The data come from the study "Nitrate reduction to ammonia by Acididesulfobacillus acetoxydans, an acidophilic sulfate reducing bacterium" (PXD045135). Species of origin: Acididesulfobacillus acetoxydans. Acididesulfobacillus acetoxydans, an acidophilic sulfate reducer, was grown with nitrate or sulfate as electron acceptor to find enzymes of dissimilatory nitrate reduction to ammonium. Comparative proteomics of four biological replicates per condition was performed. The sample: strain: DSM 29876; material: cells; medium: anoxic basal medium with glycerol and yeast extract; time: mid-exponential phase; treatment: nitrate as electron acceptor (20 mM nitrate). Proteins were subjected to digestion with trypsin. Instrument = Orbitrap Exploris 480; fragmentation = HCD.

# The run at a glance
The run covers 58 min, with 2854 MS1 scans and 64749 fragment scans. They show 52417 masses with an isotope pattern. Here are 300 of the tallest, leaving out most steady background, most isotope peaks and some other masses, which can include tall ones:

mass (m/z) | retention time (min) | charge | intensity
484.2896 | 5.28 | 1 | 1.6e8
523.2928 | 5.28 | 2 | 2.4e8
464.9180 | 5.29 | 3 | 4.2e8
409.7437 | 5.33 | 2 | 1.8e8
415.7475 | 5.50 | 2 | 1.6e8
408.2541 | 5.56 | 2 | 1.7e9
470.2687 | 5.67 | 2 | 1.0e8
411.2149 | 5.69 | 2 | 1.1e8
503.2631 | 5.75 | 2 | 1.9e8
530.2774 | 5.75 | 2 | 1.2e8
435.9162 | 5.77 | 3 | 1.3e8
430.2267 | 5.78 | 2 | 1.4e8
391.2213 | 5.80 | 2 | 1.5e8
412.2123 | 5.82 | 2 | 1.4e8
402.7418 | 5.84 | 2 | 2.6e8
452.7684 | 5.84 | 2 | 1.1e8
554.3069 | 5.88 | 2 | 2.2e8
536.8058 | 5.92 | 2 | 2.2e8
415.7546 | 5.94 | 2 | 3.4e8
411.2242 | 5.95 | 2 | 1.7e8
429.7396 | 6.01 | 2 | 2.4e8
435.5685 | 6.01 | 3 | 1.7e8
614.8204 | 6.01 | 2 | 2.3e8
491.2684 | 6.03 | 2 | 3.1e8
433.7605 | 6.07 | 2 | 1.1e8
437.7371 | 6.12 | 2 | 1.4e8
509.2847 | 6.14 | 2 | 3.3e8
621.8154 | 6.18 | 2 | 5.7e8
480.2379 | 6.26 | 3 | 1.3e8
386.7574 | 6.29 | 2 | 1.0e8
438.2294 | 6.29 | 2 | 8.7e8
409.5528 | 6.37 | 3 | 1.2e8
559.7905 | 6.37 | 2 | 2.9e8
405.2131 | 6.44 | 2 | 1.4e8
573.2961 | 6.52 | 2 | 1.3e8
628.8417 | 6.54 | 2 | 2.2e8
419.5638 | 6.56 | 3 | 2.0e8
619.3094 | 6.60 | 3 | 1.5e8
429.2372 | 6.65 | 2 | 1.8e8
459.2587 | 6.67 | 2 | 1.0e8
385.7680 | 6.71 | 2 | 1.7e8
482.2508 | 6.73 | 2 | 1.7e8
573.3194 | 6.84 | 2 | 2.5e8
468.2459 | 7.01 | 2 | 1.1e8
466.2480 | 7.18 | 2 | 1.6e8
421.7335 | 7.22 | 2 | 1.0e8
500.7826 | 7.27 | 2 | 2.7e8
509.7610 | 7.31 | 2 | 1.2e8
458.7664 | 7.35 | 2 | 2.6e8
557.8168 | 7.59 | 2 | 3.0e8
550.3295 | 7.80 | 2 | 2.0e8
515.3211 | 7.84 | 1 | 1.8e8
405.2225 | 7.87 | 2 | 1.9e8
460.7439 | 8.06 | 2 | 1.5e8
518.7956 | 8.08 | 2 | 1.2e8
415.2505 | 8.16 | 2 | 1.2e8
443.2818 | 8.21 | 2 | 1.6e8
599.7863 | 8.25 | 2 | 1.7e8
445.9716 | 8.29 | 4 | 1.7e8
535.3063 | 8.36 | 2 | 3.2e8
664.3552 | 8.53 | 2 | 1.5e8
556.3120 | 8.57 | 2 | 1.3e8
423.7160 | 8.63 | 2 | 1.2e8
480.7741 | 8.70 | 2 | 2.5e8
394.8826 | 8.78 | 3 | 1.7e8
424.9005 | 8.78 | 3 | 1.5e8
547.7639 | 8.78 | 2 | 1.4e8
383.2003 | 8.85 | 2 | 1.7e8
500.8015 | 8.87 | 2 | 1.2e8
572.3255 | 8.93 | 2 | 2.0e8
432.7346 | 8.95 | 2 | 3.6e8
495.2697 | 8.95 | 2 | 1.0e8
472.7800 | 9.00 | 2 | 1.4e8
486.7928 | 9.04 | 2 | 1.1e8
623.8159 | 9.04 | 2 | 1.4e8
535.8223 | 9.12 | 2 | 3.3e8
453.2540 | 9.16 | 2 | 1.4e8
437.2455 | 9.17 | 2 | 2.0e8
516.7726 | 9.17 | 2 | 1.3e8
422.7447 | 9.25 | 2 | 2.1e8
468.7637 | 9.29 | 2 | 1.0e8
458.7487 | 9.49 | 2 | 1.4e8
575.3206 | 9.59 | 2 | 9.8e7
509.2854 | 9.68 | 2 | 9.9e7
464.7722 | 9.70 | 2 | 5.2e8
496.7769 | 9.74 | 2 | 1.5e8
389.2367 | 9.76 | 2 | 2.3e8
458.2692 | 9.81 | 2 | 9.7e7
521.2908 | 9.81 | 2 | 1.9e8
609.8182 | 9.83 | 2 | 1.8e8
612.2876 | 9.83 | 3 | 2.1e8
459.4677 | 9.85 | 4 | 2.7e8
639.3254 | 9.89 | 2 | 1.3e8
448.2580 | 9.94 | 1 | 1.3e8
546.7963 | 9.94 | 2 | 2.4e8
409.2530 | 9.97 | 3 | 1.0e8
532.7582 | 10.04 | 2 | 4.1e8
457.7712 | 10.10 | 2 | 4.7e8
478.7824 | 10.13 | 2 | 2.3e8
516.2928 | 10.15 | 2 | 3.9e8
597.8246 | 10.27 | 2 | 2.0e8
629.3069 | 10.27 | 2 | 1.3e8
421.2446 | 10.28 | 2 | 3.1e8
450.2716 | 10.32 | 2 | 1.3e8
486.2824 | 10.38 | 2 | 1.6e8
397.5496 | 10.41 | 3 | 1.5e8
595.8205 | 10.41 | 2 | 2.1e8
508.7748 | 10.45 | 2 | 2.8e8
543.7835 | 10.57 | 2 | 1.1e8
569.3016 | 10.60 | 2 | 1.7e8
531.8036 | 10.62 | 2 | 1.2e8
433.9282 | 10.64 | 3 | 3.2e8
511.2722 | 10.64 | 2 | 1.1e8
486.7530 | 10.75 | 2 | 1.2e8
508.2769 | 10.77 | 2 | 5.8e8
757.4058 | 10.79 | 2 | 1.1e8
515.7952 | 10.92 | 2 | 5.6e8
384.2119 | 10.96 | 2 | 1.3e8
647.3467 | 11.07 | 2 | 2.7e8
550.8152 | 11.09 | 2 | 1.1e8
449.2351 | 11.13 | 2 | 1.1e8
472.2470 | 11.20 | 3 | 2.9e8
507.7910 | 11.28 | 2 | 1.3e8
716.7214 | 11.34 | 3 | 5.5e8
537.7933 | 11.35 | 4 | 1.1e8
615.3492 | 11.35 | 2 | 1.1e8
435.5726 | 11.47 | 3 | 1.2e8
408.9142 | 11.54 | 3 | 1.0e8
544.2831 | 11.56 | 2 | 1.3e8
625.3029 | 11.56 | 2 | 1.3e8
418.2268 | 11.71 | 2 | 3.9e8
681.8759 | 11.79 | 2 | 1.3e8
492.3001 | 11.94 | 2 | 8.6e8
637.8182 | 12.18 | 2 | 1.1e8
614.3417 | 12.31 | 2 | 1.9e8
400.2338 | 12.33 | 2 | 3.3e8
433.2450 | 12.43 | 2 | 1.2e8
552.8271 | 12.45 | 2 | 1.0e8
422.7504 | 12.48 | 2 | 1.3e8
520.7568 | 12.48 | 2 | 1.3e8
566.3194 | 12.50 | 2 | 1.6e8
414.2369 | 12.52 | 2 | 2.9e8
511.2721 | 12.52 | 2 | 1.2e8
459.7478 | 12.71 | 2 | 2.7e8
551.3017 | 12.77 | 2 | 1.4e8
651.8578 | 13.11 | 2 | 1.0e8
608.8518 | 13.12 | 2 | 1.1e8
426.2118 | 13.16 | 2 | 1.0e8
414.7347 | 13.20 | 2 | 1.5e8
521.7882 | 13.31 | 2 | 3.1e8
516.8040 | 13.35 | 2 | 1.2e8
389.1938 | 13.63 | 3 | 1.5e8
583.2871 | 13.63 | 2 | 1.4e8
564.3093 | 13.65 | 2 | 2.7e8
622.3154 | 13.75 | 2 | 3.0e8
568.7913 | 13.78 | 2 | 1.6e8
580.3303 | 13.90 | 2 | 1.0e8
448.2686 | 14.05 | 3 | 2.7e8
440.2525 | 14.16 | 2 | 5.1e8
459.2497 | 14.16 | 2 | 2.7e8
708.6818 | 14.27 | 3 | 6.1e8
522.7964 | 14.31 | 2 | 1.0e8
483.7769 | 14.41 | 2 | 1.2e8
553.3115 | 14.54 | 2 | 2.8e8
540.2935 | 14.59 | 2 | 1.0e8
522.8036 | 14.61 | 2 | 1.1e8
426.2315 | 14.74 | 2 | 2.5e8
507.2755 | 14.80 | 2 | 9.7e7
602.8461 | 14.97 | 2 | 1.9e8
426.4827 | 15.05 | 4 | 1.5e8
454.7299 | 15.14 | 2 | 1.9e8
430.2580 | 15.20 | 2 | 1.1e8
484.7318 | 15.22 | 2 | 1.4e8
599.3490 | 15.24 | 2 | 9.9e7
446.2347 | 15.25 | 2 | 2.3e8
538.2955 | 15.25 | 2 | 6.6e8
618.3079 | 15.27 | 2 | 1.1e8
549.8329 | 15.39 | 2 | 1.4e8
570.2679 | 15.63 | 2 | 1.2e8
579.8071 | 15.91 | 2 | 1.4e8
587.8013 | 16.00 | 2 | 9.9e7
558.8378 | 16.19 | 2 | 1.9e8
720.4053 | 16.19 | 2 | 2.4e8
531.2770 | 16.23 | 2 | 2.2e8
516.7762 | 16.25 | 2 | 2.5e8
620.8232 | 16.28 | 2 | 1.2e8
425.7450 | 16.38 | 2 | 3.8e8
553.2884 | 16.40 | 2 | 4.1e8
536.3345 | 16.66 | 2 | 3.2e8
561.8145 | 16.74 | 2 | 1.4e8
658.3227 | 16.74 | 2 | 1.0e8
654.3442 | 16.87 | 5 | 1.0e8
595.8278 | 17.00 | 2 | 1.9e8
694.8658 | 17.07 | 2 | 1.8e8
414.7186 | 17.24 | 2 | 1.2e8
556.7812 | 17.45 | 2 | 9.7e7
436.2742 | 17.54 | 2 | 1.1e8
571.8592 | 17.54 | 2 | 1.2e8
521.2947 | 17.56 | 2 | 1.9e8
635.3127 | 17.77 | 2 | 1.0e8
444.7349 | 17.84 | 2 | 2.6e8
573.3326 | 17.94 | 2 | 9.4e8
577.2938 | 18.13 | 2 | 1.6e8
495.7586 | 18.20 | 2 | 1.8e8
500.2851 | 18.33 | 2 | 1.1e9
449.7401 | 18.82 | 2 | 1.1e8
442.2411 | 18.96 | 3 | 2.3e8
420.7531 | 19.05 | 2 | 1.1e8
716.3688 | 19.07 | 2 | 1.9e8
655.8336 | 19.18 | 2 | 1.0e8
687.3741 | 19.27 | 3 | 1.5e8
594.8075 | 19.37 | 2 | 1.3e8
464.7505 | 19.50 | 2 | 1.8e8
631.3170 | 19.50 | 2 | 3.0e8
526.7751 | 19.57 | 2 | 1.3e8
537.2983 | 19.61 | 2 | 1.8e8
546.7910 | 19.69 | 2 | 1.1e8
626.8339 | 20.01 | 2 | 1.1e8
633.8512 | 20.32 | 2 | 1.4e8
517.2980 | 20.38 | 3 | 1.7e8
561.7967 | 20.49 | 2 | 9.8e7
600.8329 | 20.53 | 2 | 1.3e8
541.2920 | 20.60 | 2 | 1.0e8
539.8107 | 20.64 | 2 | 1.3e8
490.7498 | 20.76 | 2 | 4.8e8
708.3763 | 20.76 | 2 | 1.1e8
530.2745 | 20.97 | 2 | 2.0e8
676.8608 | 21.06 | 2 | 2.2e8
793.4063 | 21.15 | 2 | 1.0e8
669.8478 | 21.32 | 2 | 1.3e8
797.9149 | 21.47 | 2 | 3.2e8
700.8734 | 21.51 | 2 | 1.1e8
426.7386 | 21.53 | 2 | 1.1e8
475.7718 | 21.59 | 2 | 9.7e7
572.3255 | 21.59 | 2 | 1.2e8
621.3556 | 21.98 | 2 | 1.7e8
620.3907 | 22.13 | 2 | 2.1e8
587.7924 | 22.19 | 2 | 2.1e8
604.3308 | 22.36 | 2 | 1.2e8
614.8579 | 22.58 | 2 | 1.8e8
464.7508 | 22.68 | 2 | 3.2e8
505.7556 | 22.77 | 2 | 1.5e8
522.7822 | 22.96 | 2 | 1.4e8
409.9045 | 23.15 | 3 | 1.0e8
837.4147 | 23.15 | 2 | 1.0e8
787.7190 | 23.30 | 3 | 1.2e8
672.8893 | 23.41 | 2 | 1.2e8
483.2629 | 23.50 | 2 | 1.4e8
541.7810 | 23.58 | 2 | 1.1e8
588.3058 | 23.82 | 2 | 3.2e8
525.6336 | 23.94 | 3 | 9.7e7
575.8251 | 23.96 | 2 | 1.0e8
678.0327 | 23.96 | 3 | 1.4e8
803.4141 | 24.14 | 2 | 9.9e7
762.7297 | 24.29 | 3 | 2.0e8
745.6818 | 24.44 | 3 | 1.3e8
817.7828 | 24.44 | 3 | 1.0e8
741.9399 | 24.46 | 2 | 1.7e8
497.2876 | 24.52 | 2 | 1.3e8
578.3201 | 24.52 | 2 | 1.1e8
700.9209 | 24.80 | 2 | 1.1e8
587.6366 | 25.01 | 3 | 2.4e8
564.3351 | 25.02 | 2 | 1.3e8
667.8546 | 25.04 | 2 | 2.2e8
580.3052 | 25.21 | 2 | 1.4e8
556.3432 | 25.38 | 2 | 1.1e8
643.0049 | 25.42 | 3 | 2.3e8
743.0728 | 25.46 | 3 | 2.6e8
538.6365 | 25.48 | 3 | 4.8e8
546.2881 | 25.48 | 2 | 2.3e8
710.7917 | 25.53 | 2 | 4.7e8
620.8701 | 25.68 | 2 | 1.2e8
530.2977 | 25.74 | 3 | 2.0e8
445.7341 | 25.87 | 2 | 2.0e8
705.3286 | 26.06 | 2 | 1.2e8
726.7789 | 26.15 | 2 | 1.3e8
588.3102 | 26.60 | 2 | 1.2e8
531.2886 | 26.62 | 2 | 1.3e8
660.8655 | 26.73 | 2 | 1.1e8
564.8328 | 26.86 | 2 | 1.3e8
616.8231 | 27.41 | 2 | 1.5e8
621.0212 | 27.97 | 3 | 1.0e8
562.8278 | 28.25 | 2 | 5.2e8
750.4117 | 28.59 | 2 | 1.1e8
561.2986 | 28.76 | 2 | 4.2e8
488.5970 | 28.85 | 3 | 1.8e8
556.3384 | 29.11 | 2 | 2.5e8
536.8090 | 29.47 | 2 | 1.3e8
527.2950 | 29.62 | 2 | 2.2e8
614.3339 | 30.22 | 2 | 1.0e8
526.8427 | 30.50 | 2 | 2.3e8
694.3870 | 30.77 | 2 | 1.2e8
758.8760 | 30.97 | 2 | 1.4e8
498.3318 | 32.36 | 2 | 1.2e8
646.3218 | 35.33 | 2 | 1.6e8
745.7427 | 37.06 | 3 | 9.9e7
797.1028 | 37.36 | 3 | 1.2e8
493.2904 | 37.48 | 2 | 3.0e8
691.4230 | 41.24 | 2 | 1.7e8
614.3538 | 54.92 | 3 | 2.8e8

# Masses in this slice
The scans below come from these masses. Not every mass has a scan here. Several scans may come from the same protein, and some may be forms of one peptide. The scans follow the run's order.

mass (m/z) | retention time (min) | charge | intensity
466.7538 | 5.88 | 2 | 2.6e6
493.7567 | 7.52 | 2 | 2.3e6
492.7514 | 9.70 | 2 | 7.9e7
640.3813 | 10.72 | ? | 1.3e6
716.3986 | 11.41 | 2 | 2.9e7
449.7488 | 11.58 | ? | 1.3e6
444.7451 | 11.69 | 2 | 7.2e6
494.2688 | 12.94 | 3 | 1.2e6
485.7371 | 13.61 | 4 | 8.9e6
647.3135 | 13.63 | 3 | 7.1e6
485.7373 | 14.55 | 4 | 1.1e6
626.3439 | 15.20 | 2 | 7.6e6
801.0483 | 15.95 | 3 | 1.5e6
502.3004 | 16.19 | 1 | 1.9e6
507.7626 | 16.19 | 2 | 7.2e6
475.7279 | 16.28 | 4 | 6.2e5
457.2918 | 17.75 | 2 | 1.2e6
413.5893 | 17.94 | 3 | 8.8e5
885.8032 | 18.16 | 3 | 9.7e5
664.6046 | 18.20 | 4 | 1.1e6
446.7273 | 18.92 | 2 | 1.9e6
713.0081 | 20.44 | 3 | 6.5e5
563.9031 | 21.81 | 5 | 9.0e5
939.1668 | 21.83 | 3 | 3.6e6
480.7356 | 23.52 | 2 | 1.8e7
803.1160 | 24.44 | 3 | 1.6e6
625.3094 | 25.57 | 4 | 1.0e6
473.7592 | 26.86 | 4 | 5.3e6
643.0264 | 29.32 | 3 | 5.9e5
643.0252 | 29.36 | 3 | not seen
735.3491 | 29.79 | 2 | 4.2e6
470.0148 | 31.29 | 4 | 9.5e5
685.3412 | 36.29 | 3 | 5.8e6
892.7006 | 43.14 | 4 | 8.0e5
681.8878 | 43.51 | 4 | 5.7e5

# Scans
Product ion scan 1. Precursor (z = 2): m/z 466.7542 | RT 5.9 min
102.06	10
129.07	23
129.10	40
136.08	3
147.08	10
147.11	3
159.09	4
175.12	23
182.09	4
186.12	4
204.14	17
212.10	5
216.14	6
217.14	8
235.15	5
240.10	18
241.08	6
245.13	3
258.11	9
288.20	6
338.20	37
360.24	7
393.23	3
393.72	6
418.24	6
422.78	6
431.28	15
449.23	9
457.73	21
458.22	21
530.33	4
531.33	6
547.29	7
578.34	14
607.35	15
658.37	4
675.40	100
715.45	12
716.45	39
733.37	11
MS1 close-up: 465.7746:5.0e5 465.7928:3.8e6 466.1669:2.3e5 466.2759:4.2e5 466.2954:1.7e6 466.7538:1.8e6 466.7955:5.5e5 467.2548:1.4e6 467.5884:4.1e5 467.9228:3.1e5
Peptide candidates:
1) EQPFAGKR (prob. 99%)
Protein: Adenosylhomocysteinase (ahcY, A0A8S0W2Z2)
Interpreted peaks: a1+ at 102.06, int(AG) at 129.07, y1+ at 175.12, int(GK) at 186.12, int(PF-CO) at 217.14, b2-H2O+ at 240.10, b2-NH3+ at 241.08, int(PF) at 245.13, b2+ at 258.11, y6++ at 338.20, y3+ at 360.24, y7-NH3++ at 393.72, y4+ at 431.28, y5+ at 578.34, y6-NH3+ at 658.37, y6+ at 675.40

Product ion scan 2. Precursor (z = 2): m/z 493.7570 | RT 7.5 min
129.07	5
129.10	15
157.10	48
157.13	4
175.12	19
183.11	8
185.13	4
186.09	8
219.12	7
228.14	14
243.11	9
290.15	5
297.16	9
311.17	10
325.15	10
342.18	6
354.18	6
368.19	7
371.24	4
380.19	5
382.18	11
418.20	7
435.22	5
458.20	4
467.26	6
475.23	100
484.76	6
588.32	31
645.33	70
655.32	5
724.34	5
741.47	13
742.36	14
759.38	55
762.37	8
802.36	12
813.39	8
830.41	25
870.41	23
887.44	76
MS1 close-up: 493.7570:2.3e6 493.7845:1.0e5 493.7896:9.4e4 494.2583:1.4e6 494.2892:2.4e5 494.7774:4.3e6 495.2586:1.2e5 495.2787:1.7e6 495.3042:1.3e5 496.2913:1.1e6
Peptide candidates:
1) VGANGLGQDR (prob. 99%)
Protein: C-terminal-processing peptidase S41A (DEACI_0225, A0A8S0W684)
Interpreted peaks: int(GA) at 129.07, a2+ at 129.10, b2+ at 157.10, y1+ at 175.12, int(AN) at 186.09, b3+ at 228.14, int(GAN) at 243.11, y2+ at 290.15, b4-NH3+ at 325.15, b4+ at 342.18, y7++ at 380.19, b5-NH3+ at 382.18, y3+ at 418.20, y9-H2O++ at 435.22, y4-NH3+ at 458.20, y4+ at 475.23, prec-H2O++ at 484.76, y5+ at 588.32, y6+ at 645.33, y7-NH3+ at 742.36, y7+ at 759.38, y8-NH3+ at 813.39, y8+ at 830.41, y9-NH3+ at 870.41, y9+ at 887.44

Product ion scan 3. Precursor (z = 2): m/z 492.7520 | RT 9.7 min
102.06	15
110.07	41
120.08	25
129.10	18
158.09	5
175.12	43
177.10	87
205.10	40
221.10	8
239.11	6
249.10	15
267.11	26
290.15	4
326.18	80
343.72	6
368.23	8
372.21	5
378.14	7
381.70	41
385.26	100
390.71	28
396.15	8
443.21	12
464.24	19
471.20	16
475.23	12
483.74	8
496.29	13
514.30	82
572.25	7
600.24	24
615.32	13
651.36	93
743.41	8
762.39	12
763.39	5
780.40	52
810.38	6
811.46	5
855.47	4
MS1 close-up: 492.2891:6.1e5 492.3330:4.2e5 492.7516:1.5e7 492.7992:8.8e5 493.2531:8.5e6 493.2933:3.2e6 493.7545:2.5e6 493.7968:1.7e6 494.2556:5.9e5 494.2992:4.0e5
Peptide candidates:
1) GFEHEPLR (prob. 99%)
Protein: CxxC-x17-CxxC domain protein (DEACI_0336, A0A8S0W6B8)
Interpreted peaks: immonium E at 102.06, immonium H at 110.07, immonium F at 120.08, y1-NH3+ at 158.09, y1+ at 175.12, a2+ at 177.10, b2+ at 205.10, int(EH-CO) at 239.11, int(EH-H2O) at 249.10, int(EH) at 267.11, y5++ at 326.18, y3-NH3+ at 368.23, int(EHE-H2O) at 378.14, y6-H2O++ at 381.70, y3+ at 385.26, y6++ at 390.71, int(EHE) at 396.15, a4+ at 443.21, y7++ at 464.24, b4+ at 471.20, prec-H2O++ at 483.74, y4-H2O+ at 496.29, y4+ at 514.30, a5+ at 572.25, b5+ at 600.24, y5+ at 651.36, y6-H2O+ at 762.39, y6+ at 780.40, b7+ at 810.38

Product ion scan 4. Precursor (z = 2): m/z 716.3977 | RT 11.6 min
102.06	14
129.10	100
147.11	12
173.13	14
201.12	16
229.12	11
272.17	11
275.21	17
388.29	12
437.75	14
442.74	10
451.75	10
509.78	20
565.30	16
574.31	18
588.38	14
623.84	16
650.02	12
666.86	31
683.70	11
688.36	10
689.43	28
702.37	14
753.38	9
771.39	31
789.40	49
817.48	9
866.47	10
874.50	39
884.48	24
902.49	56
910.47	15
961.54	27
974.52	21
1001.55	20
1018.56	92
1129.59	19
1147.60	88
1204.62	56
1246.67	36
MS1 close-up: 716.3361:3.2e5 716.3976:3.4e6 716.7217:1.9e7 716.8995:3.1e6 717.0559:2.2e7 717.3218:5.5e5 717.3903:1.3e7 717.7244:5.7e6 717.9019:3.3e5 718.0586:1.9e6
Peptide candidates:
1) VKGGAEETTTGILR (prob. 60%)
Protein: Adenosylhomocysteinase (ahcY, A0A8S0W2Z2), if the peptide is right
Interpreted peaks: immonium E at 102.06, y11-H2O++ at 565.30, y11++ at 574.31, y13++ at 666.86, y11-H2O+ at 1129.59, y11+ at 1147.60, y12+ at 1204.62

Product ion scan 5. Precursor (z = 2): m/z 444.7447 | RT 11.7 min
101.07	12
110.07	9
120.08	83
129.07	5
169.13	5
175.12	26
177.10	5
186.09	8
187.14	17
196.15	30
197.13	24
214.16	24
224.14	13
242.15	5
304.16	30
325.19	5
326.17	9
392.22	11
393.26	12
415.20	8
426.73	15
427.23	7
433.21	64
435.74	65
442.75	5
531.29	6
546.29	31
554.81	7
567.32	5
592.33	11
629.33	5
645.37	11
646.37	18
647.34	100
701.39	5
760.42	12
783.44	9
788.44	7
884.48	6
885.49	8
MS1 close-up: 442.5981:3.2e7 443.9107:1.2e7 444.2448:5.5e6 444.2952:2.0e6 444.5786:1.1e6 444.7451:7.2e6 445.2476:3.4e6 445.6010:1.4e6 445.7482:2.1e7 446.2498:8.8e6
Peptide candidates:
1) QLTIEER (prob. 99%)
Protein: aspartate kinase (DEACI_2482, A0A8S0X623)
Interpreted peaks: a1+ at 101.07, y1+ at 175.12, a2+ at 214.16, b2-H2O+ at 224.14, b2+ at 242.15, y2+ at 304.16, b3-H2O+ at 325.19, b3-NH3+ at 326.17, y3-H2O+ at 415.20, y3+ at 433.21, prec-H2O++ at 435.74, y4+ at 546.29, b5-H2O+ at 567.32, y5-H2O+ at 629.33, y5+ at 647.34, y6+ at 760.42

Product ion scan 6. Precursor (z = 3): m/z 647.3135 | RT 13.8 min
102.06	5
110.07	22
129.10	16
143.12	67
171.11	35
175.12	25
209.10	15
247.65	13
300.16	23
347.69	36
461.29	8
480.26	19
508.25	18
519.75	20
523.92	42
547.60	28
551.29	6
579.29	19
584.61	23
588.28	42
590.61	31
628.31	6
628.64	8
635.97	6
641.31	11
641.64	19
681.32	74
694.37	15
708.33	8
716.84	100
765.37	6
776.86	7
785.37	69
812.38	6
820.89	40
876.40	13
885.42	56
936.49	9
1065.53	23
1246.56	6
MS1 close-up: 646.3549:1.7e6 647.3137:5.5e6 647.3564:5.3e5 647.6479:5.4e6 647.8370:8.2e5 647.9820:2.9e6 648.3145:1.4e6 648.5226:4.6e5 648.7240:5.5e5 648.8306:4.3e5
Peptide candidates:
1) GIEAHAWHGATDAEYRR (prob. 99%)
Protein: Adenosylhomocysteinase (ahcY, A0A8S0W2Z2)
Interpreted peaks: immonium E at 102.06, immonium H at 110.07, a2+ at 143.12, b2+ at 171.11, y1+ at 175.12, int(AH) at 209.10, y3++ at 247.65, b3+ at 300.16, y5++ at 347.69, a5+ at 480.26, b5+ at 508.25, y9++ at 519.75, y14+++ at 547.60, a6+ at 551.29, b6+ at 579.29, y10++ at 588.28, y15+++ at 590.61, y16+++ at 628.31, prec-H2O+++ at 641.31, prec-NH3+++ at 641.64, y11++ at 681.32, y5+ at 694.37, y12-NH3++ at 708.33, y12++ at 716.84, b7+ at 765.37, y13-NH3++ at 776.86, y13++ at 785.37, y14-NH3++ at 812.38, y14++ at 820.89, y15-H2O++ at 876.40, y15++ at 885.42, b12+ at 1246.56

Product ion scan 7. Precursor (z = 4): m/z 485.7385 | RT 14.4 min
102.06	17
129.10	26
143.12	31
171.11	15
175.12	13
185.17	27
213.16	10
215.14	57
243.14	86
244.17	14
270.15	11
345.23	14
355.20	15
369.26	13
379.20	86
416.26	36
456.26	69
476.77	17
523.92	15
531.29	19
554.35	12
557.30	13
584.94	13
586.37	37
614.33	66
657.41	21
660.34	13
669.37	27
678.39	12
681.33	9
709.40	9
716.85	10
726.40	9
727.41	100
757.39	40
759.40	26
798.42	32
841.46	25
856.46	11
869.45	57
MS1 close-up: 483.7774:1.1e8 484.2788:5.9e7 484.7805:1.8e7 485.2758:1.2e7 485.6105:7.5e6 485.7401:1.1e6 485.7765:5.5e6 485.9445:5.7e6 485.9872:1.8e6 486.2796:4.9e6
Same neutral mass as scan 6, at another charge. Recurring here: that scan's b2+, y1+, y11++ and y12++.
Peptide candidates:
1) GIEAHAWHGATDAEYRR (prob. 90%)
Protein: Adenosylhomocysteinase (ahcY, A0A8S0W2Z2)
Interpreted peaks: immonium E at 102.06, a2+ at 143.12, b2+ at 171.11, y1+ at 175.12, y13+++ at 523.92, y11++ at 681.33, y12++ at 716.85
Likely co-fragmented peptide: RVIGQDEAVAAVAR, charge 3, m/z 485.61; its peaks: y3+ at 345.23, b3+ at 369.26, y4+ at 416.26, b5+ at 554.35, y6+ at 586.37, y7+ at 657.41, b6+ at 669.37, b7+ at 798.42, b8+ at 869.45

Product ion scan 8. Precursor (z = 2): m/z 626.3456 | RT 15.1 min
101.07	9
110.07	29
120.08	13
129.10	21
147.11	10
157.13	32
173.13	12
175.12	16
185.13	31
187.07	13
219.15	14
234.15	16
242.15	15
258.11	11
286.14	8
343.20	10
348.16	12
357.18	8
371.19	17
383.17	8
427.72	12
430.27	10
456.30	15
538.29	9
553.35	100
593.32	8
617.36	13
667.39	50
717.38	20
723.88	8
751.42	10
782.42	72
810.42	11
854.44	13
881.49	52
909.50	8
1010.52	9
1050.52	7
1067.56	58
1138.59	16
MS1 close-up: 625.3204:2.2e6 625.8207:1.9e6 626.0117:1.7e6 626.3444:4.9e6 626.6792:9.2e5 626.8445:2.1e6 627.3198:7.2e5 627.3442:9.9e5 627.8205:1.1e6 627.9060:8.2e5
Peptide candidates:
1) LAGEVDNPPLAR (prob. 99%)
Protein: C-terminal-processing peptidase S41A (DEACI_0225, A0A8S0W684)
Interpreted peaks: a2+ at 157.13, y1+ at 175.12, b2+ at 185.13, int(GE) at 187.07, b3+ at 242.15, int(AGE) at 258.11, int(GEV) at 286.14, a4+ at 343.20, int(AGEV) at 357.18, b4+ at 371.19, y4+ at 456.30, y5+ at 553.35, y6+ at 667.39, y7+ at 782.42, y8+ at 881.49, y10-NH3+ at 1050.52, y10+ at 1067.56, y11+ at 1138.59

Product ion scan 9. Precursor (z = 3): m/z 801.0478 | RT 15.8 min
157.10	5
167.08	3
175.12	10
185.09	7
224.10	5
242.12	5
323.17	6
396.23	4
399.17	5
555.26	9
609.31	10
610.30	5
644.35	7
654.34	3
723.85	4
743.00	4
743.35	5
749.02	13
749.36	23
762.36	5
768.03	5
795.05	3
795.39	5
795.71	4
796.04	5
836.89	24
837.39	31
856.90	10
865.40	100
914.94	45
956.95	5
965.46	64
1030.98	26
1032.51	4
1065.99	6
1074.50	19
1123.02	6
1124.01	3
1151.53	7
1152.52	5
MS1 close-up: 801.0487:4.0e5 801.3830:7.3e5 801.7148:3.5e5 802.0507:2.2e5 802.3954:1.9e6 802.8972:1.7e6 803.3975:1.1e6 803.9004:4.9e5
Peptide candidates:
1) VGPSMTVGPENDRLSGSGGQGQDR (prob. 90%)
Protein: C-terminal-processing peptidase S41A (DEACI_0225, A0A8S0W684)
Interpreted peaks: b2+ at 157.10, int(PS-H2O) at 167.08, y1+ at 175.12, int(PS) at 185.09, int(GPS-H2O) at 224.10, int(GPS) at 242.12, b4-H2O+ at 323.17, b6-H2O+ at 555.26, y12++ at 609.31, b7-H2O+ at 654.34, y14++ at 723.85, y22+++ at 749.02, y22+++ isotope at 749.36, y23+++ at 768.03, prec-H2O+++ at 795.05, prec-H2O+++ isotope at 795.39, y16++ at 836.89, y16++ isotope at 837.39, y17-NH3++ at 856.90, y17++ at 865.40, y18++ at 914.94, y19-NH3++ at 956.95, y19++ at 965.46, y20++ at 1030.98, y21-NH3++ at 1065.99, y21++ at 1074.50, y22++ at 1123.02, y23++ at 1151.53

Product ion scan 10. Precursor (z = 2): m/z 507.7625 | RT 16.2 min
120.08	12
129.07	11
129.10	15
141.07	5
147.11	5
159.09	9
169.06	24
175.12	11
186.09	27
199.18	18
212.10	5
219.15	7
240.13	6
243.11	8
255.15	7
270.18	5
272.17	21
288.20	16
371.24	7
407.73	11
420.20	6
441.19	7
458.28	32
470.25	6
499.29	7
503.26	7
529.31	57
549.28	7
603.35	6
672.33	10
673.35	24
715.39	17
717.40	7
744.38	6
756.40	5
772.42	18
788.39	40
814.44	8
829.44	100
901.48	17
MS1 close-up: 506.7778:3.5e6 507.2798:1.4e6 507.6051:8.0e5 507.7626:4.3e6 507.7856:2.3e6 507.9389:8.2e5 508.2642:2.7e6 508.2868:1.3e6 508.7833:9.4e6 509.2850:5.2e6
Peptide candidates:
1) GQGGWASVPR (prob. 99%)
Protein: C-terminal-processing peptidase S41A (DEACI_0225, A0A8S0W684)
Interpreted peaks: immonium W at 159.09, b2-NH3+ at 169.06, y1+ at 175.12, b2+ at 186.09, b3+ at 243.11, y2-NH3+ at 255.15, y2+ at 272.17, y3+ at 371.24, y4+ at 458.28, y9-H2O++ at 470.25, y5+ at 529.31, y6+ at 715.39, y7+ at 772.42, y8+ at 829.44

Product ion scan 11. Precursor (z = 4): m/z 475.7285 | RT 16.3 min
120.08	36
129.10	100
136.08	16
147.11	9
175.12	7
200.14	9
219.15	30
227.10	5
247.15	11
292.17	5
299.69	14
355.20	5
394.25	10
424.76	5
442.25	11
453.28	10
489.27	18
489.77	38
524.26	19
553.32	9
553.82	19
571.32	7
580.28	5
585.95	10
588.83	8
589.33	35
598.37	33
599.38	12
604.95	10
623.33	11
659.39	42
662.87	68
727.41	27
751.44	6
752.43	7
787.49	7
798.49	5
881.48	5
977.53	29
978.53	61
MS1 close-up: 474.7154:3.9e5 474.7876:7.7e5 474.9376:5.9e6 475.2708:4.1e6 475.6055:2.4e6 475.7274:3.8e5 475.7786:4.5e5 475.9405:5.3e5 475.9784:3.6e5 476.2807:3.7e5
Peptide candidates: no peptide assigned

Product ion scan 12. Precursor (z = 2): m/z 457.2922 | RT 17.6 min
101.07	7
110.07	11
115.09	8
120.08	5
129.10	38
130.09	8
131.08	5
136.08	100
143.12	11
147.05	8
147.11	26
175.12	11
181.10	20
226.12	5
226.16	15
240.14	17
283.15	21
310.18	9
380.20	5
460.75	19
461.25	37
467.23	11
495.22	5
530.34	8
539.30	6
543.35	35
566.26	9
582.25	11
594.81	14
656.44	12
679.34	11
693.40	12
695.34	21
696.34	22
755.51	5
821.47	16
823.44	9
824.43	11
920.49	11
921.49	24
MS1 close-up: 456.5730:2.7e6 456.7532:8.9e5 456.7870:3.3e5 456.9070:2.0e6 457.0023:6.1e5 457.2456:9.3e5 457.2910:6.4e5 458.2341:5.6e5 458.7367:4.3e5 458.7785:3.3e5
Peptide candidates:
1) GTVIPTVVK (prob. 99%)
Protein: C-terminal-processing peptidase S41A (DEACI_0225, A0A8S0W684)
Interpreted peaks: y1-H2O+ at 129.10, y1-NH3+ at 130.09, a2+ at 131.08, y1+ at 147.11, b3-H2O+ at 240.14, y5+ at 543.35, y6+ at 656.44, y7+ at 755.51
Likely co-fragmented peptide: YQGVPKLDYER, charge 3, m/z 456.57; its peaks: y1+ at 175.12, y3+ at 467.23, y4+ at 582.25, y5+ at 695.34, y7+ at 920.49

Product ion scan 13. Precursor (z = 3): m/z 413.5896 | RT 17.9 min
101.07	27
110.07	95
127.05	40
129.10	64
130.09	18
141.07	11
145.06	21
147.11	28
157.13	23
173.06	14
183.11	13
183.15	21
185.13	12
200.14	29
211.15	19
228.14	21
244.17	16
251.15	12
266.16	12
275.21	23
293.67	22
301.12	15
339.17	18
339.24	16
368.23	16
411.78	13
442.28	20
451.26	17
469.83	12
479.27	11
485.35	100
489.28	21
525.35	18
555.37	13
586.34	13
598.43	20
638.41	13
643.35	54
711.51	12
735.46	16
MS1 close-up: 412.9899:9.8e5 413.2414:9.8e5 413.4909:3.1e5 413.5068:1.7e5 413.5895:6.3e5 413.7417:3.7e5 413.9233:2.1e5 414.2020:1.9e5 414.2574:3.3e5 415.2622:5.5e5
Peptide candidates:
1) GDQVQLLPIKK (prob. 99%)
Protein: Sporulation protein YtfJ (Spore_YtfJ) (DEACI_1997, A0A8S0WY78)
Interpreted peaks: immonium Q at 101.07, y1-H2O+ at 129.10, y1-NH3+ at 130.09, a2+ at 145.06, y1+ at 147.11, b2+ at 173.06, y2+ at 275.21, b3+ at 301.12, int(PIK) at 339.24, y7-NH3++ at 411.78, y8++ at 469.83, y4+ at 485.35, y9-NH3++ at 525.35, y5+ at 598.43, y6+ at 711.51

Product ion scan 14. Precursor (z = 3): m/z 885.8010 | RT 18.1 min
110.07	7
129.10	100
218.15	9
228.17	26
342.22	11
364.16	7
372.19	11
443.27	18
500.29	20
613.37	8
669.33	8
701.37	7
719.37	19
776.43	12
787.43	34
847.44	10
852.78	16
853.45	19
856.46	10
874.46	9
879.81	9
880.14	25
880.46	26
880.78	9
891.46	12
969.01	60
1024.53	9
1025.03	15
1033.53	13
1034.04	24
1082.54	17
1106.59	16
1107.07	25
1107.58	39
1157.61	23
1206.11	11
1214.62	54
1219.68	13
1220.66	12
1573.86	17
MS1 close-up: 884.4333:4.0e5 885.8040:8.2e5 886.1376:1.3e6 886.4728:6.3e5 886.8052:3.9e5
Peptide candidates:
1) VKNTFEPEHPGTVISKDYIGPQAK (prob. 99%)
Protein: aspartate kinase (DEACI_2482, A0A8S0X623)
Interpreted peaks: immonium H at 110.07, y1-H2O+ at 129.10, y2+ at 218.15, b2+ at 228.17, b3+ at 342.22, int(PEH) at 364.16, b4+ at 443.27, y5+ at 500.29, y6+ at 613.37, b12++ at 669.33, b6-H2O+ at 701.37, b6+ at 719.37, y7+ at 776.43, y15++ at 787.43, y16-NH3++ at 847.44, y23+++ at 852.78, b16-NH3++ at 874.46, prec-H2O+++ at 879.81, prec-NH3+++ at 880.14, y8+ at 891.46, y18++ at 969.01, y19-H2O++ at 1024.53, y19-NH3++ at 1025.03, y19++ at 1033.53, y19++ isotope at 1034.04, b9+ at 1082.54, y10+ at 1106.59, b20++ at 1107.07, b20++ isotope at 1107.58, y21++ at 1157.61, y22-NH3++ at 1206.11, y22++ at 1214.62, y11+ at 1219.68, y15+ at 1573.86

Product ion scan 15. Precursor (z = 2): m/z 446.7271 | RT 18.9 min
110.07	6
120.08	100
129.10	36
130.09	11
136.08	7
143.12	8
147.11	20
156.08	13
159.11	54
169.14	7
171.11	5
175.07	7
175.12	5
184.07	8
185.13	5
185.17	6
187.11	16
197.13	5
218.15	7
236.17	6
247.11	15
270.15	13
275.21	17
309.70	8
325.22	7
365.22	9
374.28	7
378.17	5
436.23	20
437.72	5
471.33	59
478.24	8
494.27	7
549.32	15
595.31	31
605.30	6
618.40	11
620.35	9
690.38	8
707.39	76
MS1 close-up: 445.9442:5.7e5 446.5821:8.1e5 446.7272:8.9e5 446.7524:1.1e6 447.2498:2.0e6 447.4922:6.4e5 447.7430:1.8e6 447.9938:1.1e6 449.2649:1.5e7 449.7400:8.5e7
Peptide candidates:
1) D[-18.0106]SLTEFAK (prob. 40%)
2) DS[-18.0106]LTEFAK (prob. 30%)
Protein: Aspartyl/glutamyl-tRNA amidotransferase subunit B-related protein (DEACI_1271, A0A8S0Y0U8), if the peptide is right
Interpreted peaks for the first candidate: immonium F at 120.08, y1-H2O+ at 129.10, y1-NH3+ at 130.09, y1+ at 147.11, y2+ at 218.15, a3+ at 270.15, y3+ at 365.22, int(TEF) at 378.17, prec-H2O++ at 437.72, y4+ at 494.27, y5+ at 595.31, y6-H2O+ at 690.38

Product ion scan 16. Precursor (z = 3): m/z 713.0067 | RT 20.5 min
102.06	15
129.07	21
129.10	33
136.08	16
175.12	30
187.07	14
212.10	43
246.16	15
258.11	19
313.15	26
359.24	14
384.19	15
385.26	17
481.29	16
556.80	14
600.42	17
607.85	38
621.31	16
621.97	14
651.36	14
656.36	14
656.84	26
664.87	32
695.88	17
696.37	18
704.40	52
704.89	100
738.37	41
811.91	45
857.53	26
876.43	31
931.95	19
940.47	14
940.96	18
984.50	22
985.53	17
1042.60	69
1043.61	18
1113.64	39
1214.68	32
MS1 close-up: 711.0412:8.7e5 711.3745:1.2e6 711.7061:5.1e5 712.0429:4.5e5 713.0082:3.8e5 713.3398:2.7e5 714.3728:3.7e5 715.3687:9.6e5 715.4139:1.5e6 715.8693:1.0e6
Against scan 3, this peptide measures about 1152.51 Da heavier. Shared peaks include scan 3's y1+, y3+ and y5+.
Peptide candidates:
1) AGEQEFYAEKGFEHEPLR (prob. 99%)
Protein: CxxC-x17-CxxC domain protein (DEACI_0336, A0A8S0W6B8)
Interpreted peaks: immonium E at 102.06, b2+ at 129.07, immonium Y at 136.08, y1+ at 175.12, b3+ at 258.11, y3+ at 385.26, y9++ at 556.80, y5+ at 651.36, y11++ at 656.84, y12++ at 738.37, y13++ at 811.91, y14++ at 876.43, y15-NH3++ at 931.95, y15++ at 940.47, y15++ isotope at 940.96, y8+ at 984.50

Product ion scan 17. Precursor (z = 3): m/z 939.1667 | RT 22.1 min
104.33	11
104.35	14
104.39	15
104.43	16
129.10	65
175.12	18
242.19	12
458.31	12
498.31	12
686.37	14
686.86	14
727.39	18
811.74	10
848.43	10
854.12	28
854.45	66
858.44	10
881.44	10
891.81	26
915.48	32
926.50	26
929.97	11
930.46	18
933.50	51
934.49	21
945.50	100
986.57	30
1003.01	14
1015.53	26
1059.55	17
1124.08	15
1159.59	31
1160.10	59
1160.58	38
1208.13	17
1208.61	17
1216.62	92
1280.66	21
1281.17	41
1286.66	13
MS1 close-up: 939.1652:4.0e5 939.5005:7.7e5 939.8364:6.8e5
Peptide candidates:
1) AAIKNAEIDKRQDFNDAQVTEVLAR (prob. 99%)
Protein: Aspartyl/glutamyl-tRNA amidotransferase subunit B-related protein (DEACI_1271, A0A8S0Y0U8)
Interpreted peaks: y1+ at 175.12, int(IK) at 242.19, y4+ at 458.31, b5+ at 498.31, b13++ at 727.39, y22+++ at 854.12, y22+++ isotope at 854.45, y15++ at 881.44, y23+++ at 891.81, b9+ at 926.50, prec-NH3+++ at 933.50, y16++ at 945.50, y9+ at 986.57, y17++ at 1003.01, y18++ at 1059.55, y19++ at 1124.08, y20++ at 1159.59, y20++ isotope at 1160.10, y21++ at 1216.62, y22++ at 1280.66

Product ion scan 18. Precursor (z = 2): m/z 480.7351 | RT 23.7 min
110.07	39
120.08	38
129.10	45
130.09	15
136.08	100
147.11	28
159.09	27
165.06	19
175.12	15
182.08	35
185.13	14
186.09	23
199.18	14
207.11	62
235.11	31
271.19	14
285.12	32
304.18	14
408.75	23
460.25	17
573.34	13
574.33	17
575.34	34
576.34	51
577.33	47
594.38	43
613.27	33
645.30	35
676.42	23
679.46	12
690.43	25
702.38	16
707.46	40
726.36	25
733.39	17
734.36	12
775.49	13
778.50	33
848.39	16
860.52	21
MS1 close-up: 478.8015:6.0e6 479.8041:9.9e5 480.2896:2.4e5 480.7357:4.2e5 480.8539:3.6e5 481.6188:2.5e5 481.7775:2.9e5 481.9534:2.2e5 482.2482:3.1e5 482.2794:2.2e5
Peptide candidates:
1) AYLAAWHE (prob. 90%)
Protein: Adenosylhomocysteinase (ahcY, A0A8S0W2Z2)
Interpreted peaks: immonium H at 110.07, immonium Y at 136.08, immonium W at 159.09, a2+ at 207.11, b2+ at 235.11, y2+ at 285.12, y5+ at 613.27, y6+ at 726.36

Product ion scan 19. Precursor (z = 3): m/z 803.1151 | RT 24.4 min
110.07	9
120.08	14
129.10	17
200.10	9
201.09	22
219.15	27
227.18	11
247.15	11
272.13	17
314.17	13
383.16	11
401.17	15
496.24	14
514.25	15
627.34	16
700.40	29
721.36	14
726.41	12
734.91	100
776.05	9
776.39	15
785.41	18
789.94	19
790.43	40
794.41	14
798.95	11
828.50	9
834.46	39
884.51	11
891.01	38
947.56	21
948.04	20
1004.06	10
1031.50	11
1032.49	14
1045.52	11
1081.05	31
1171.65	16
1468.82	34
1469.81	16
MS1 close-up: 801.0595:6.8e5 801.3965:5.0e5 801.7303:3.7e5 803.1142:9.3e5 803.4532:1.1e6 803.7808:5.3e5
Peptide candidates:
1) EAAELLLAQPTVNTQKPALSGAGK (prob. 90%)
Protein: C-terminal-processing peptidase S41A (DEACI_0225, A0A8S0W684)
Interpreted peaks: y1-H2O+ at 129.10, int(AQ) at 200.10, b2+ at 201.09, int(LL) at 227.18, b3+ at 272.13, int(AEL) at 314.17, b4-H2O+ at 383.16, b4+ at 401.17, b5-H2O+ at 496.24, b5+ at 514.25, b6+ at 627.34, y8+ at 700.40, y15-NH3++ at 726.41, y15++ at 734.91, y16-H2O++ at 789.94, y16-NH3++ at 790.43, y16++ at 798.95, y9+ at 828.50, y17++ at 834.46, y18++ at 891.01, y19++ at 947.56, y12+ at 1171.65, y15+ at 1468.82

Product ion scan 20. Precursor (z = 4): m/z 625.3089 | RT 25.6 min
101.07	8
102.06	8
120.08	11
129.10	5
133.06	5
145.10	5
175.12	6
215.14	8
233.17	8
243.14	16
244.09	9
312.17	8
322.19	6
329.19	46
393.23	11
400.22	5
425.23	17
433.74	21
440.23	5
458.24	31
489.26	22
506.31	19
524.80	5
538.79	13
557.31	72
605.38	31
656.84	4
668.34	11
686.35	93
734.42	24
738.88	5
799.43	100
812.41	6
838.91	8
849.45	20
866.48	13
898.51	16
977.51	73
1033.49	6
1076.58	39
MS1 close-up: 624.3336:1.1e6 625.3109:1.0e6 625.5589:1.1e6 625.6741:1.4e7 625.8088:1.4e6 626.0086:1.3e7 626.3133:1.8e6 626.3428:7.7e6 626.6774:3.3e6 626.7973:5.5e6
Peptide candidates: no confident match

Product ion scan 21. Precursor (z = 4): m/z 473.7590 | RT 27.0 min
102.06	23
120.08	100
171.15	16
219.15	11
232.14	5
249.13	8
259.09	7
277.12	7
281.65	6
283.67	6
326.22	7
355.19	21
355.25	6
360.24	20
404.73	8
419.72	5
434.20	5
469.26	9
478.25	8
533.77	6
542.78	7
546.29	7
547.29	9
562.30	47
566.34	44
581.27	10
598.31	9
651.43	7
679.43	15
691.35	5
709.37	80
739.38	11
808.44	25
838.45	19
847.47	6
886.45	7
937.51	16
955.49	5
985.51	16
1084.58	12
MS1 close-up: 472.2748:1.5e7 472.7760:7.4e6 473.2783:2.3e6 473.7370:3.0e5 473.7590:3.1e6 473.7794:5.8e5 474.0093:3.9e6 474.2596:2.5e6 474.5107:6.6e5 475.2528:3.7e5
Peptide candidates:
1) VVRPNIEEFVFSDGRK (prob. 99%)
Protein: Adenosylhomocysteinase (ahcY, A0A8S0W2Z2)
Interpreted peaks: immonium E at 102.06, immonium F at 120.08, a2+ at 171.15, int(EF-CO) at 249.13, int(EE) at 259.09, int(EF) at 277.12, y5++ at 281.65, b5++ at 283.67, y6++ at 355.19, b3+ at 355.25, y3+ at 360.24, y7++ at 404.73, b8++ at 469.26, y8++ at 478.25, y9-H2O++ at 533.77, b9++ at 542.78, y5+ at 562.30, b5+ at 566.34, y15+++ at 598.31, a6+ at 651.43, b6+ at 679.43, y6-H2O+ at 691.35, y6+ at 709.37, y7+ at 808.44, y14-H2O++ at 838.45, b8+ at 937.51, y8+ at 955.49, b9+ at 1084.58

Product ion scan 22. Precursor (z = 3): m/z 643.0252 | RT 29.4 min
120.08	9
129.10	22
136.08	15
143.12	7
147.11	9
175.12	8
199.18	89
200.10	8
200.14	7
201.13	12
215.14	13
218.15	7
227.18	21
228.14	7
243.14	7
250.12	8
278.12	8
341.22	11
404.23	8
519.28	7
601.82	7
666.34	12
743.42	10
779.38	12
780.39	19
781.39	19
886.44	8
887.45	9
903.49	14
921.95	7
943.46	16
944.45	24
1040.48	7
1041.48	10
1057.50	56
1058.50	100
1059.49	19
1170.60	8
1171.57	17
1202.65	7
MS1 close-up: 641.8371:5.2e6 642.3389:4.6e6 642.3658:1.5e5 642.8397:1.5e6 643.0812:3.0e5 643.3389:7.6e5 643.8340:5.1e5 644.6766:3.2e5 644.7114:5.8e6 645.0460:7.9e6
Peptide candidates:
1) ELAQAVIAEVGAGSAKDLGK (prob. 90%)
Protein: Aspartyl/glutamyl-tRNA amidotransferase subunit B-related protein (DEACI_1271, A0A8S0Y0U8)
Interpreted peaks: y1-H2O+ at 129.10, y1+ at 147.11, a2+ at 215.14, b2+ at 243.14, y13++ at 601.82, y16++ at 743.42, y10+ at 903.49, y13+ at 1202.65

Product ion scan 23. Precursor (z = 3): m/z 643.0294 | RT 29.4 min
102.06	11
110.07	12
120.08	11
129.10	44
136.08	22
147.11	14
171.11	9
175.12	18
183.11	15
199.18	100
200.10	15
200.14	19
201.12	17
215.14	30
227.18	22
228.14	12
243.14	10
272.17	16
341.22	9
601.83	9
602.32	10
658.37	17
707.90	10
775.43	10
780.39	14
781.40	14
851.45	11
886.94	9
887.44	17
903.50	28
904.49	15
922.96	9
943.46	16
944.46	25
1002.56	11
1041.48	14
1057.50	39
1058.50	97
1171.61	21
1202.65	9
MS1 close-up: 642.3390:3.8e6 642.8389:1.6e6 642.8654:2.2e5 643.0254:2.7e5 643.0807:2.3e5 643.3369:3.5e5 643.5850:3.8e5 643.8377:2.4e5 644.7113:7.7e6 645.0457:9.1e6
The same precursor as scan 22 and at about the same time. Recurring here: that scan's b2+, y1+, y10+, y13+ and y13++.
Peptide candidates:
1) ELAQAVIAEVGAGSAKDLGK (prob. 90%)
Protein: Aspartyl/glutamyl-tRNA amidotransferase subunit B-related protein (DEACI_1271, A0A8S0Y0U8)
Interpreted peaks: a1+ at 102.06, y1-H2O+ at 129.10, y1+ at 147.11, a2+ at 215.14, b2+ at 243.14, y13++ at 601.83, y14++ at 658.37, y15++ at 707.90, y8+ at 775.43, y10+ at 903.50, y11+ at 1002.56, y13+ at 1202.65

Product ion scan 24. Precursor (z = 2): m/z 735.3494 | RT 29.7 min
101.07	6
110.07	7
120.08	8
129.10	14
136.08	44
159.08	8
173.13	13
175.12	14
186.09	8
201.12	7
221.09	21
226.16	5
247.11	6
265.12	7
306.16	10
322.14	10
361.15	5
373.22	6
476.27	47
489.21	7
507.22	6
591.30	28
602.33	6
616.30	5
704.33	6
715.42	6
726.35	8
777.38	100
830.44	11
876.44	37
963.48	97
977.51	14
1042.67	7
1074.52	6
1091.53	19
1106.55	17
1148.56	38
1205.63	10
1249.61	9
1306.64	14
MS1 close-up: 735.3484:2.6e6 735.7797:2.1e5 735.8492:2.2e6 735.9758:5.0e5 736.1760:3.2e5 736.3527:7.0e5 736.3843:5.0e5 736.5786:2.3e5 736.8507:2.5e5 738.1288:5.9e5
Peptide candidates:
1) YGTGQSVWDGIMR (prob. 99%)
Protein: Adenosylhomocysteinase (ahcY, A0A8S0W2Z2)
Interpreted peaks: immonium Q at 101.07, immonium Y at 136.08, int(GT) at 159.08, y1+ at 175.12, int(GQ) at 186.09, b2+ at 221.09, y2+ at 306.16, b3+ at 322.14, b4-H2O+ at 361.15, y4+ at 476.27, b5-H2O+ at 489.21, b5+ at 507.22, y5+ at 591.30, y11-H2O++ at 616.30, prec-H2O++ at 726.35, y6+ at 777.38, y7+ at 876.44, y8+ at 963.48, y9-NH3+ at 1074.52, y9+ at 1091.53, y10+ at 1148.56, y11+ at 1249.61, y12+ at 1306.64
Likely co-fragmented peptide: YTVEFDLTQPTR, charge 2, m/z 735.37; its peaks: b2+ at 265.12, y3+ at 373.22, y5+ at 602.33, y7+ at 830.44, y8+ at 977.51, y9+ at 1106.55, y10+ at 1205.63

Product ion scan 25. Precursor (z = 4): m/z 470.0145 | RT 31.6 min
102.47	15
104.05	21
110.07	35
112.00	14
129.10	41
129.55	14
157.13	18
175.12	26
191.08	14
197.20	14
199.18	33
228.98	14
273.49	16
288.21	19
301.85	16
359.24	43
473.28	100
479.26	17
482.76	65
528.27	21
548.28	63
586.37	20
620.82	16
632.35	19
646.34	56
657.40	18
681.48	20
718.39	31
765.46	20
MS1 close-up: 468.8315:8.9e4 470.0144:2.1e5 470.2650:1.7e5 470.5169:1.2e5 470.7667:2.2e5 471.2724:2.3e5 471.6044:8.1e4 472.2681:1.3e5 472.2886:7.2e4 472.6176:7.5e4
Peptide candidates:
1) KIDWVANHMPVLNALR (prob. 90%)
Protein: Adenosylhomocysteinase (ahcY, A0A8S0W2Z2)
Interpreted peaks: immonium M at 104.05, immonium H at 110.07, y1+ at 175.12, y2+ at 288.21, y3+ at 359.24, y4+ at 473.28, b8++ at 482.76, b9++ at 548.28, y5+ at 586.37, b11++ at 646.34, y7-NH3+ at 765.46

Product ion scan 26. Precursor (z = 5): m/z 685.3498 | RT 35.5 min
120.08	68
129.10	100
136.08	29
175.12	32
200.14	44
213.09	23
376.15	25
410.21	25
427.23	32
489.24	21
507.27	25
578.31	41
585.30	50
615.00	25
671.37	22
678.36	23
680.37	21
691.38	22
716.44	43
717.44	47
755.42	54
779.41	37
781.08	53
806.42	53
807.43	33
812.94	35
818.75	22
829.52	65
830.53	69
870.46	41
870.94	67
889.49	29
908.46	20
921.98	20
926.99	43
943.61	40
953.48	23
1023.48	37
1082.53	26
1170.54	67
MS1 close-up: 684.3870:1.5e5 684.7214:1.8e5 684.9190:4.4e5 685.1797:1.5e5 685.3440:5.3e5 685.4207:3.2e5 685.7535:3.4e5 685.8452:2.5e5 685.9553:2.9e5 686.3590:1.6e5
Peptide candidates:
1) HIQQALDFEPDYIIDDGGDLVTTIHRERR (prob. 90%)
Protein: Adenosylhomocysteinase (ahcY, A0A8S0W2Z2)
Interpreted peaks: immonium F at 120.08, immonium Y at 136.08, y1+ at 175.12, int(PDY) at 376.15, b4+ at 507.27, b5+ at 578.31, b6+ at 691.38, y13++ at 755.42, y20+++ at 781.08, b7+ at 806.42, y14++ at 812.94, y15++ at 870.46, y16++ at 926.99, b8+ at 953.48, b9+ at 1082.53
Likely co-fragmented peptide: AKFDETVDAAFR, charge 2, m/z 685.35; its peaks: b2+ at 200.14, y6+ at 678.36, y7+ at 779.41, y8+ at 908.46, y9+ at 1023.48, y10+ at 1170.54

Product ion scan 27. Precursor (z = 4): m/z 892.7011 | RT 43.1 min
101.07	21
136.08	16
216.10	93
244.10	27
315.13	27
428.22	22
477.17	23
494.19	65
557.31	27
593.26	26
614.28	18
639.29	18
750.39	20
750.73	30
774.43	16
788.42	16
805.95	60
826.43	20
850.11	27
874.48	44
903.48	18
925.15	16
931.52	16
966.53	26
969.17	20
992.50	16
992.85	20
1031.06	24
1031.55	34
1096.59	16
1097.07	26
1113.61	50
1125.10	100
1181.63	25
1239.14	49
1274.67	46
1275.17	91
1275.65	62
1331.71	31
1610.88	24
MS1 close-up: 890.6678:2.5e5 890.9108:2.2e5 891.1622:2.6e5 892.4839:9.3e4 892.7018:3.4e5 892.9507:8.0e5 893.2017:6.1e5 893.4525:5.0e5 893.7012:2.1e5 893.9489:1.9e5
Peptide candidates:
1) TNYDVADQLADIGMEAIHPNASKPLEMAGINLR (prob. 90%)
Protein: aspartate kinase (DEACI_2482, A0A8S0X623)
Interpreted peaks: immonium Q at 101.07, immonium Y at 136.08, b2+ at 216.10, int(DQ) at 244.10, int(ADQ) at 315.13, int(ADQL) at 428.22, b4-NH3+ at 477.17, b4+ at 494.19, y10++ at 557.31, b5+ at 593.26, y21+++ at 750.39, y21+++ isotope at 750.73, y7+ at 774.43, y15++ at 805.95, y23+++ at 826.43, y24+++ at 850.11, y16++ at 874.48, y8+ at 903.48, y18++ at 966.53, y19++ at 1031.06, y20++ at 1096.59, y10+ at 1113.61, y21++ at 1125.10, y22++ at 1181.63, y23++ at 1239.14, y24++ at 1274.67, y24++ isotope at 1275.17, y15+ at 1610.88

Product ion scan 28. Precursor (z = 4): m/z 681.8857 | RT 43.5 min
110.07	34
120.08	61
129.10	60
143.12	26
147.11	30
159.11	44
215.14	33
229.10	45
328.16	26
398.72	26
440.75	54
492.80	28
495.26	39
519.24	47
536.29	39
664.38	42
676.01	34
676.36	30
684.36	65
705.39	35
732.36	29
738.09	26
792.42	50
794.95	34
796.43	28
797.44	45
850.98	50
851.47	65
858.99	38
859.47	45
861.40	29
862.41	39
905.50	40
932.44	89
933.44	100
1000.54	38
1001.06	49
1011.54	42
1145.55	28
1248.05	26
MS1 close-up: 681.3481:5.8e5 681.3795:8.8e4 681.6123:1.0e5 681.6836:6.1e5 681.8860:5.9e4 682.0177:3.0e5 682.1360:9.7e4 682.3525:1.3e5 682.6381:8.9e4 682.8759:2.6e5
Peptide candidates:
1) ELAQAVIAEVGAGSAKDLGKVMGALTPK (prob. 60%)
Protein: Aspartyl/glutamyl-tRNA amidotransferase subunit B-related protein (DEACI_1271, A0A8S0Y0U8), if the peptide is right
Interpreted peaks: y1-H2O+ at 129.10, y1+ at 147.11, a2+ at 215.14, b5-H2O+ at 495.26, y23+++ at 738.09, y18++ at 850.98, y18++ isotope at 851.47, y21++ at 1000.54
Likely co-fragmented peptide: HDVLAFLTNVAENVGDEAK, charge 3, m/z 681.35; its peaks: y5+ at 519.24, b5+ at 536.29, b7+ at 796.43, y8+ at 861.40, y9+ at 932.44, y11+ at 1145.55

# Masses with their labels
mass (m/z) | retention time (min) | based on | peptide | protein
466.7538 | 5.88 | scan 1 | EQPFAGKR | ahcY
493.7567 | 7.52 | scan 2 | VGANGLGQDR | C-terminal-processing peptidase S41A (A0A8S0W684)
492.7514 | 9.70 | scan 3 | GFEHEPLR | CxxC-x17-CxxC domain protein (A0A8S0W6B8)
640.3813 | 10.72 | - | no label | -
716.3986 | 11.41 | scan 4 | VKGGAEETTTGILR (uncertain) | ahcY, if the peptide is right
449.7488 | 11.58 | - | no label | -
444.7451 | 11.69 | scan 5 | QLTIEER | aspartate kinase (A0A8S0X623)
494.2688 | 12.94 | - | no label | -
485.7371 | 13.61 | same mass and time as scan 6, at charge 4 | GIEAHAWHGATDAEYRR | ahcY
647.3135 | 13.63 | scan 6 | GIEAHAWHGATDAEYRR | ahcY
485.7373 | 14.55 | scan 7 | GIEAHAWHGATDAEYRR | ahcY
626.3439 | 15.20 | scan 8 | LAGEVDNPPLAR | C-terminal-processing peptidase S41A (A0A8S0W684)
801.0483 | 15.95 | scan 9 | VGPSMTVGPENDRLSGSGGQGQDR | C-terminal-processing peptidase S41A (A0A8S0W684)
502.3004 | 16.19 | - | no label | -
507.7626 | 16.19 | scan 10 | GQGGWASVPR | C-terminal-processing peptidase S41A (A0A8S0W684)
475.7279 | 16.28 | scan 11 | no label | -
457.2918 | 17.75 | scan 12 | GTVIPTVVK | C-terminal-processing peptidase S41A (A0A8S0W684)
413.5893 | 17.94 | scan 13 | GDQVQLLPIKK | Sporulation protein YtfJ (Spore_YtfJ) (A0A8S0WY78)
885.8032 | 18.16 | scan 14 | VKNTFEPEHPGTVISKDYIGPQAK | aspartate kinase (A0A8S0X623)
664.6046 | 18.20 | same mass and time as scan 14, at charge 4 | VKNTFEPEHPGTVISKDYIGPQAK | aspartate kinase (A0A8S0X623)
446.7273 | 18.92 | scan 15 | D[-18.0106]SLTEFAK (only a guess) | Aspartyl/glutamyl-tRNA amidotransferase subunit B-related protein (A0A8S0Y0U8), if the peptide is right
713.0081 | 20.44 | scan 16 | AGEQEFYAEKGFEHEPLR | CxxC-x17-CxxC domain protein (A0A8S0W6B8)
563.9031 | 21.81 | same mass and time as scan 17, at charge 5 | AAIKNAEIDKRQDFNDAQVTEVLAR | Aspartyl/glutamyl-tRNA amidotransferase subunit B-related protein (A0A8S0Y0U8)
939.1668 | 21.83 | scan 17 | AAIKNAEIDKRQDFNDAQVTEVLAR | Aspartyl/glutamyl-tRNA amidotransferase subunit B-related protein (A0A8S0Y0U8)
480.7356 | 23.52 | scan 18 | AYLAAWHE | ahcY
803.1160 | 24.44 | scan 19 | EAAELLLAQPTVNTQKPALSGAGK | C-terminal-processing peptidase S41A (A0A8S0W684)
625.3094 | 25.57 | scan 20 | no label | -
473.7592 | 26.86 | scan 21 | VVRPNIEEFVFSDGRK | ahcY
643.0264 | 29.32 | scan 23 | ELAQAVIAEVGAGSAKDLGK | Aspartyl/glutamyl-tRNA amidotransferase subunit B-related protein (A0A8S0Y0U8)
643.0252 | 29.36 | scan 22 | ELAQAVIAEVGAGSAKDLGK | Aspartyl/glutamyl-tRNA amidotransferase subunit B-related protein (A0A8S0Y0U8)
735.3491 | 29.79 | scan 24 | YGTGQSVWDGIMR | ahcY
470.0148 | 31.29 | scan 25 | KIDWVANHMPVLNALR | ahcY
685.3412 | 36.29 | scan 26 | HIQQALDFEPDYIIDDGGDLVTTIHRERR | ahcY
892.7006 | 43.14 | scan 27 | TNYDVADQLADIGMEAIHPNASKPLEMAGINLR | aspartate kinase (A0A8S0X623)
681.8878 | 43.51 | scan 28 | ELAQAVIAEVGAGSAKDLGKVMGALTPK (uncertain) | Aspartyl/glutamyl-tRNA amidotransferase subunit B-related protein (A0A8S0Y0U8), if the peptide is right

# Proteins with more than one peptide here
- Scans 1, 6, 7, 18, 21, 24, 25 and 26: 7 peptides of Adenosylhomocysteinase (ahcY, A0A8S0W2Z2). These scans cover residues 27-42, 48-55, 102-147, 196-208, 323-338 and 418-425 of its 425 residues. Scan 4 may belong here too.
- Scans 2, 8, 9, 10, 12 and 19: 6 peptides of C-terminal-processing peptidase S41A (DEACI_0225, A0A8S0W684). These scans cover residues 374-431, 512-521, 537-548 and 575-583 of its 638 residues.
- Scans 3 and 16: 2 peptides of CxxC-x17-CxxC domain protein (DEACI_0336, A0A8S0W6B8). These scans cover residues 21-38 of its 98 residues.
- Scans 5, 14 and 27: 3 peptides of aspartate kinase (DEACI_2482, A0A8S0X623). These scans cover residues 163-169 and 248-304 of its 450 residues.
- Scans 17, 22 and 23: 2 peptides of Aspartyl/glutamyl-tRNA amidotransferase subunit B-related protein (DEACI_1271, A0A8S0Y0U8). These scans cover residues 33-57 and 103-122 of its 150 residues. Scans 15 and 28 may belong here too.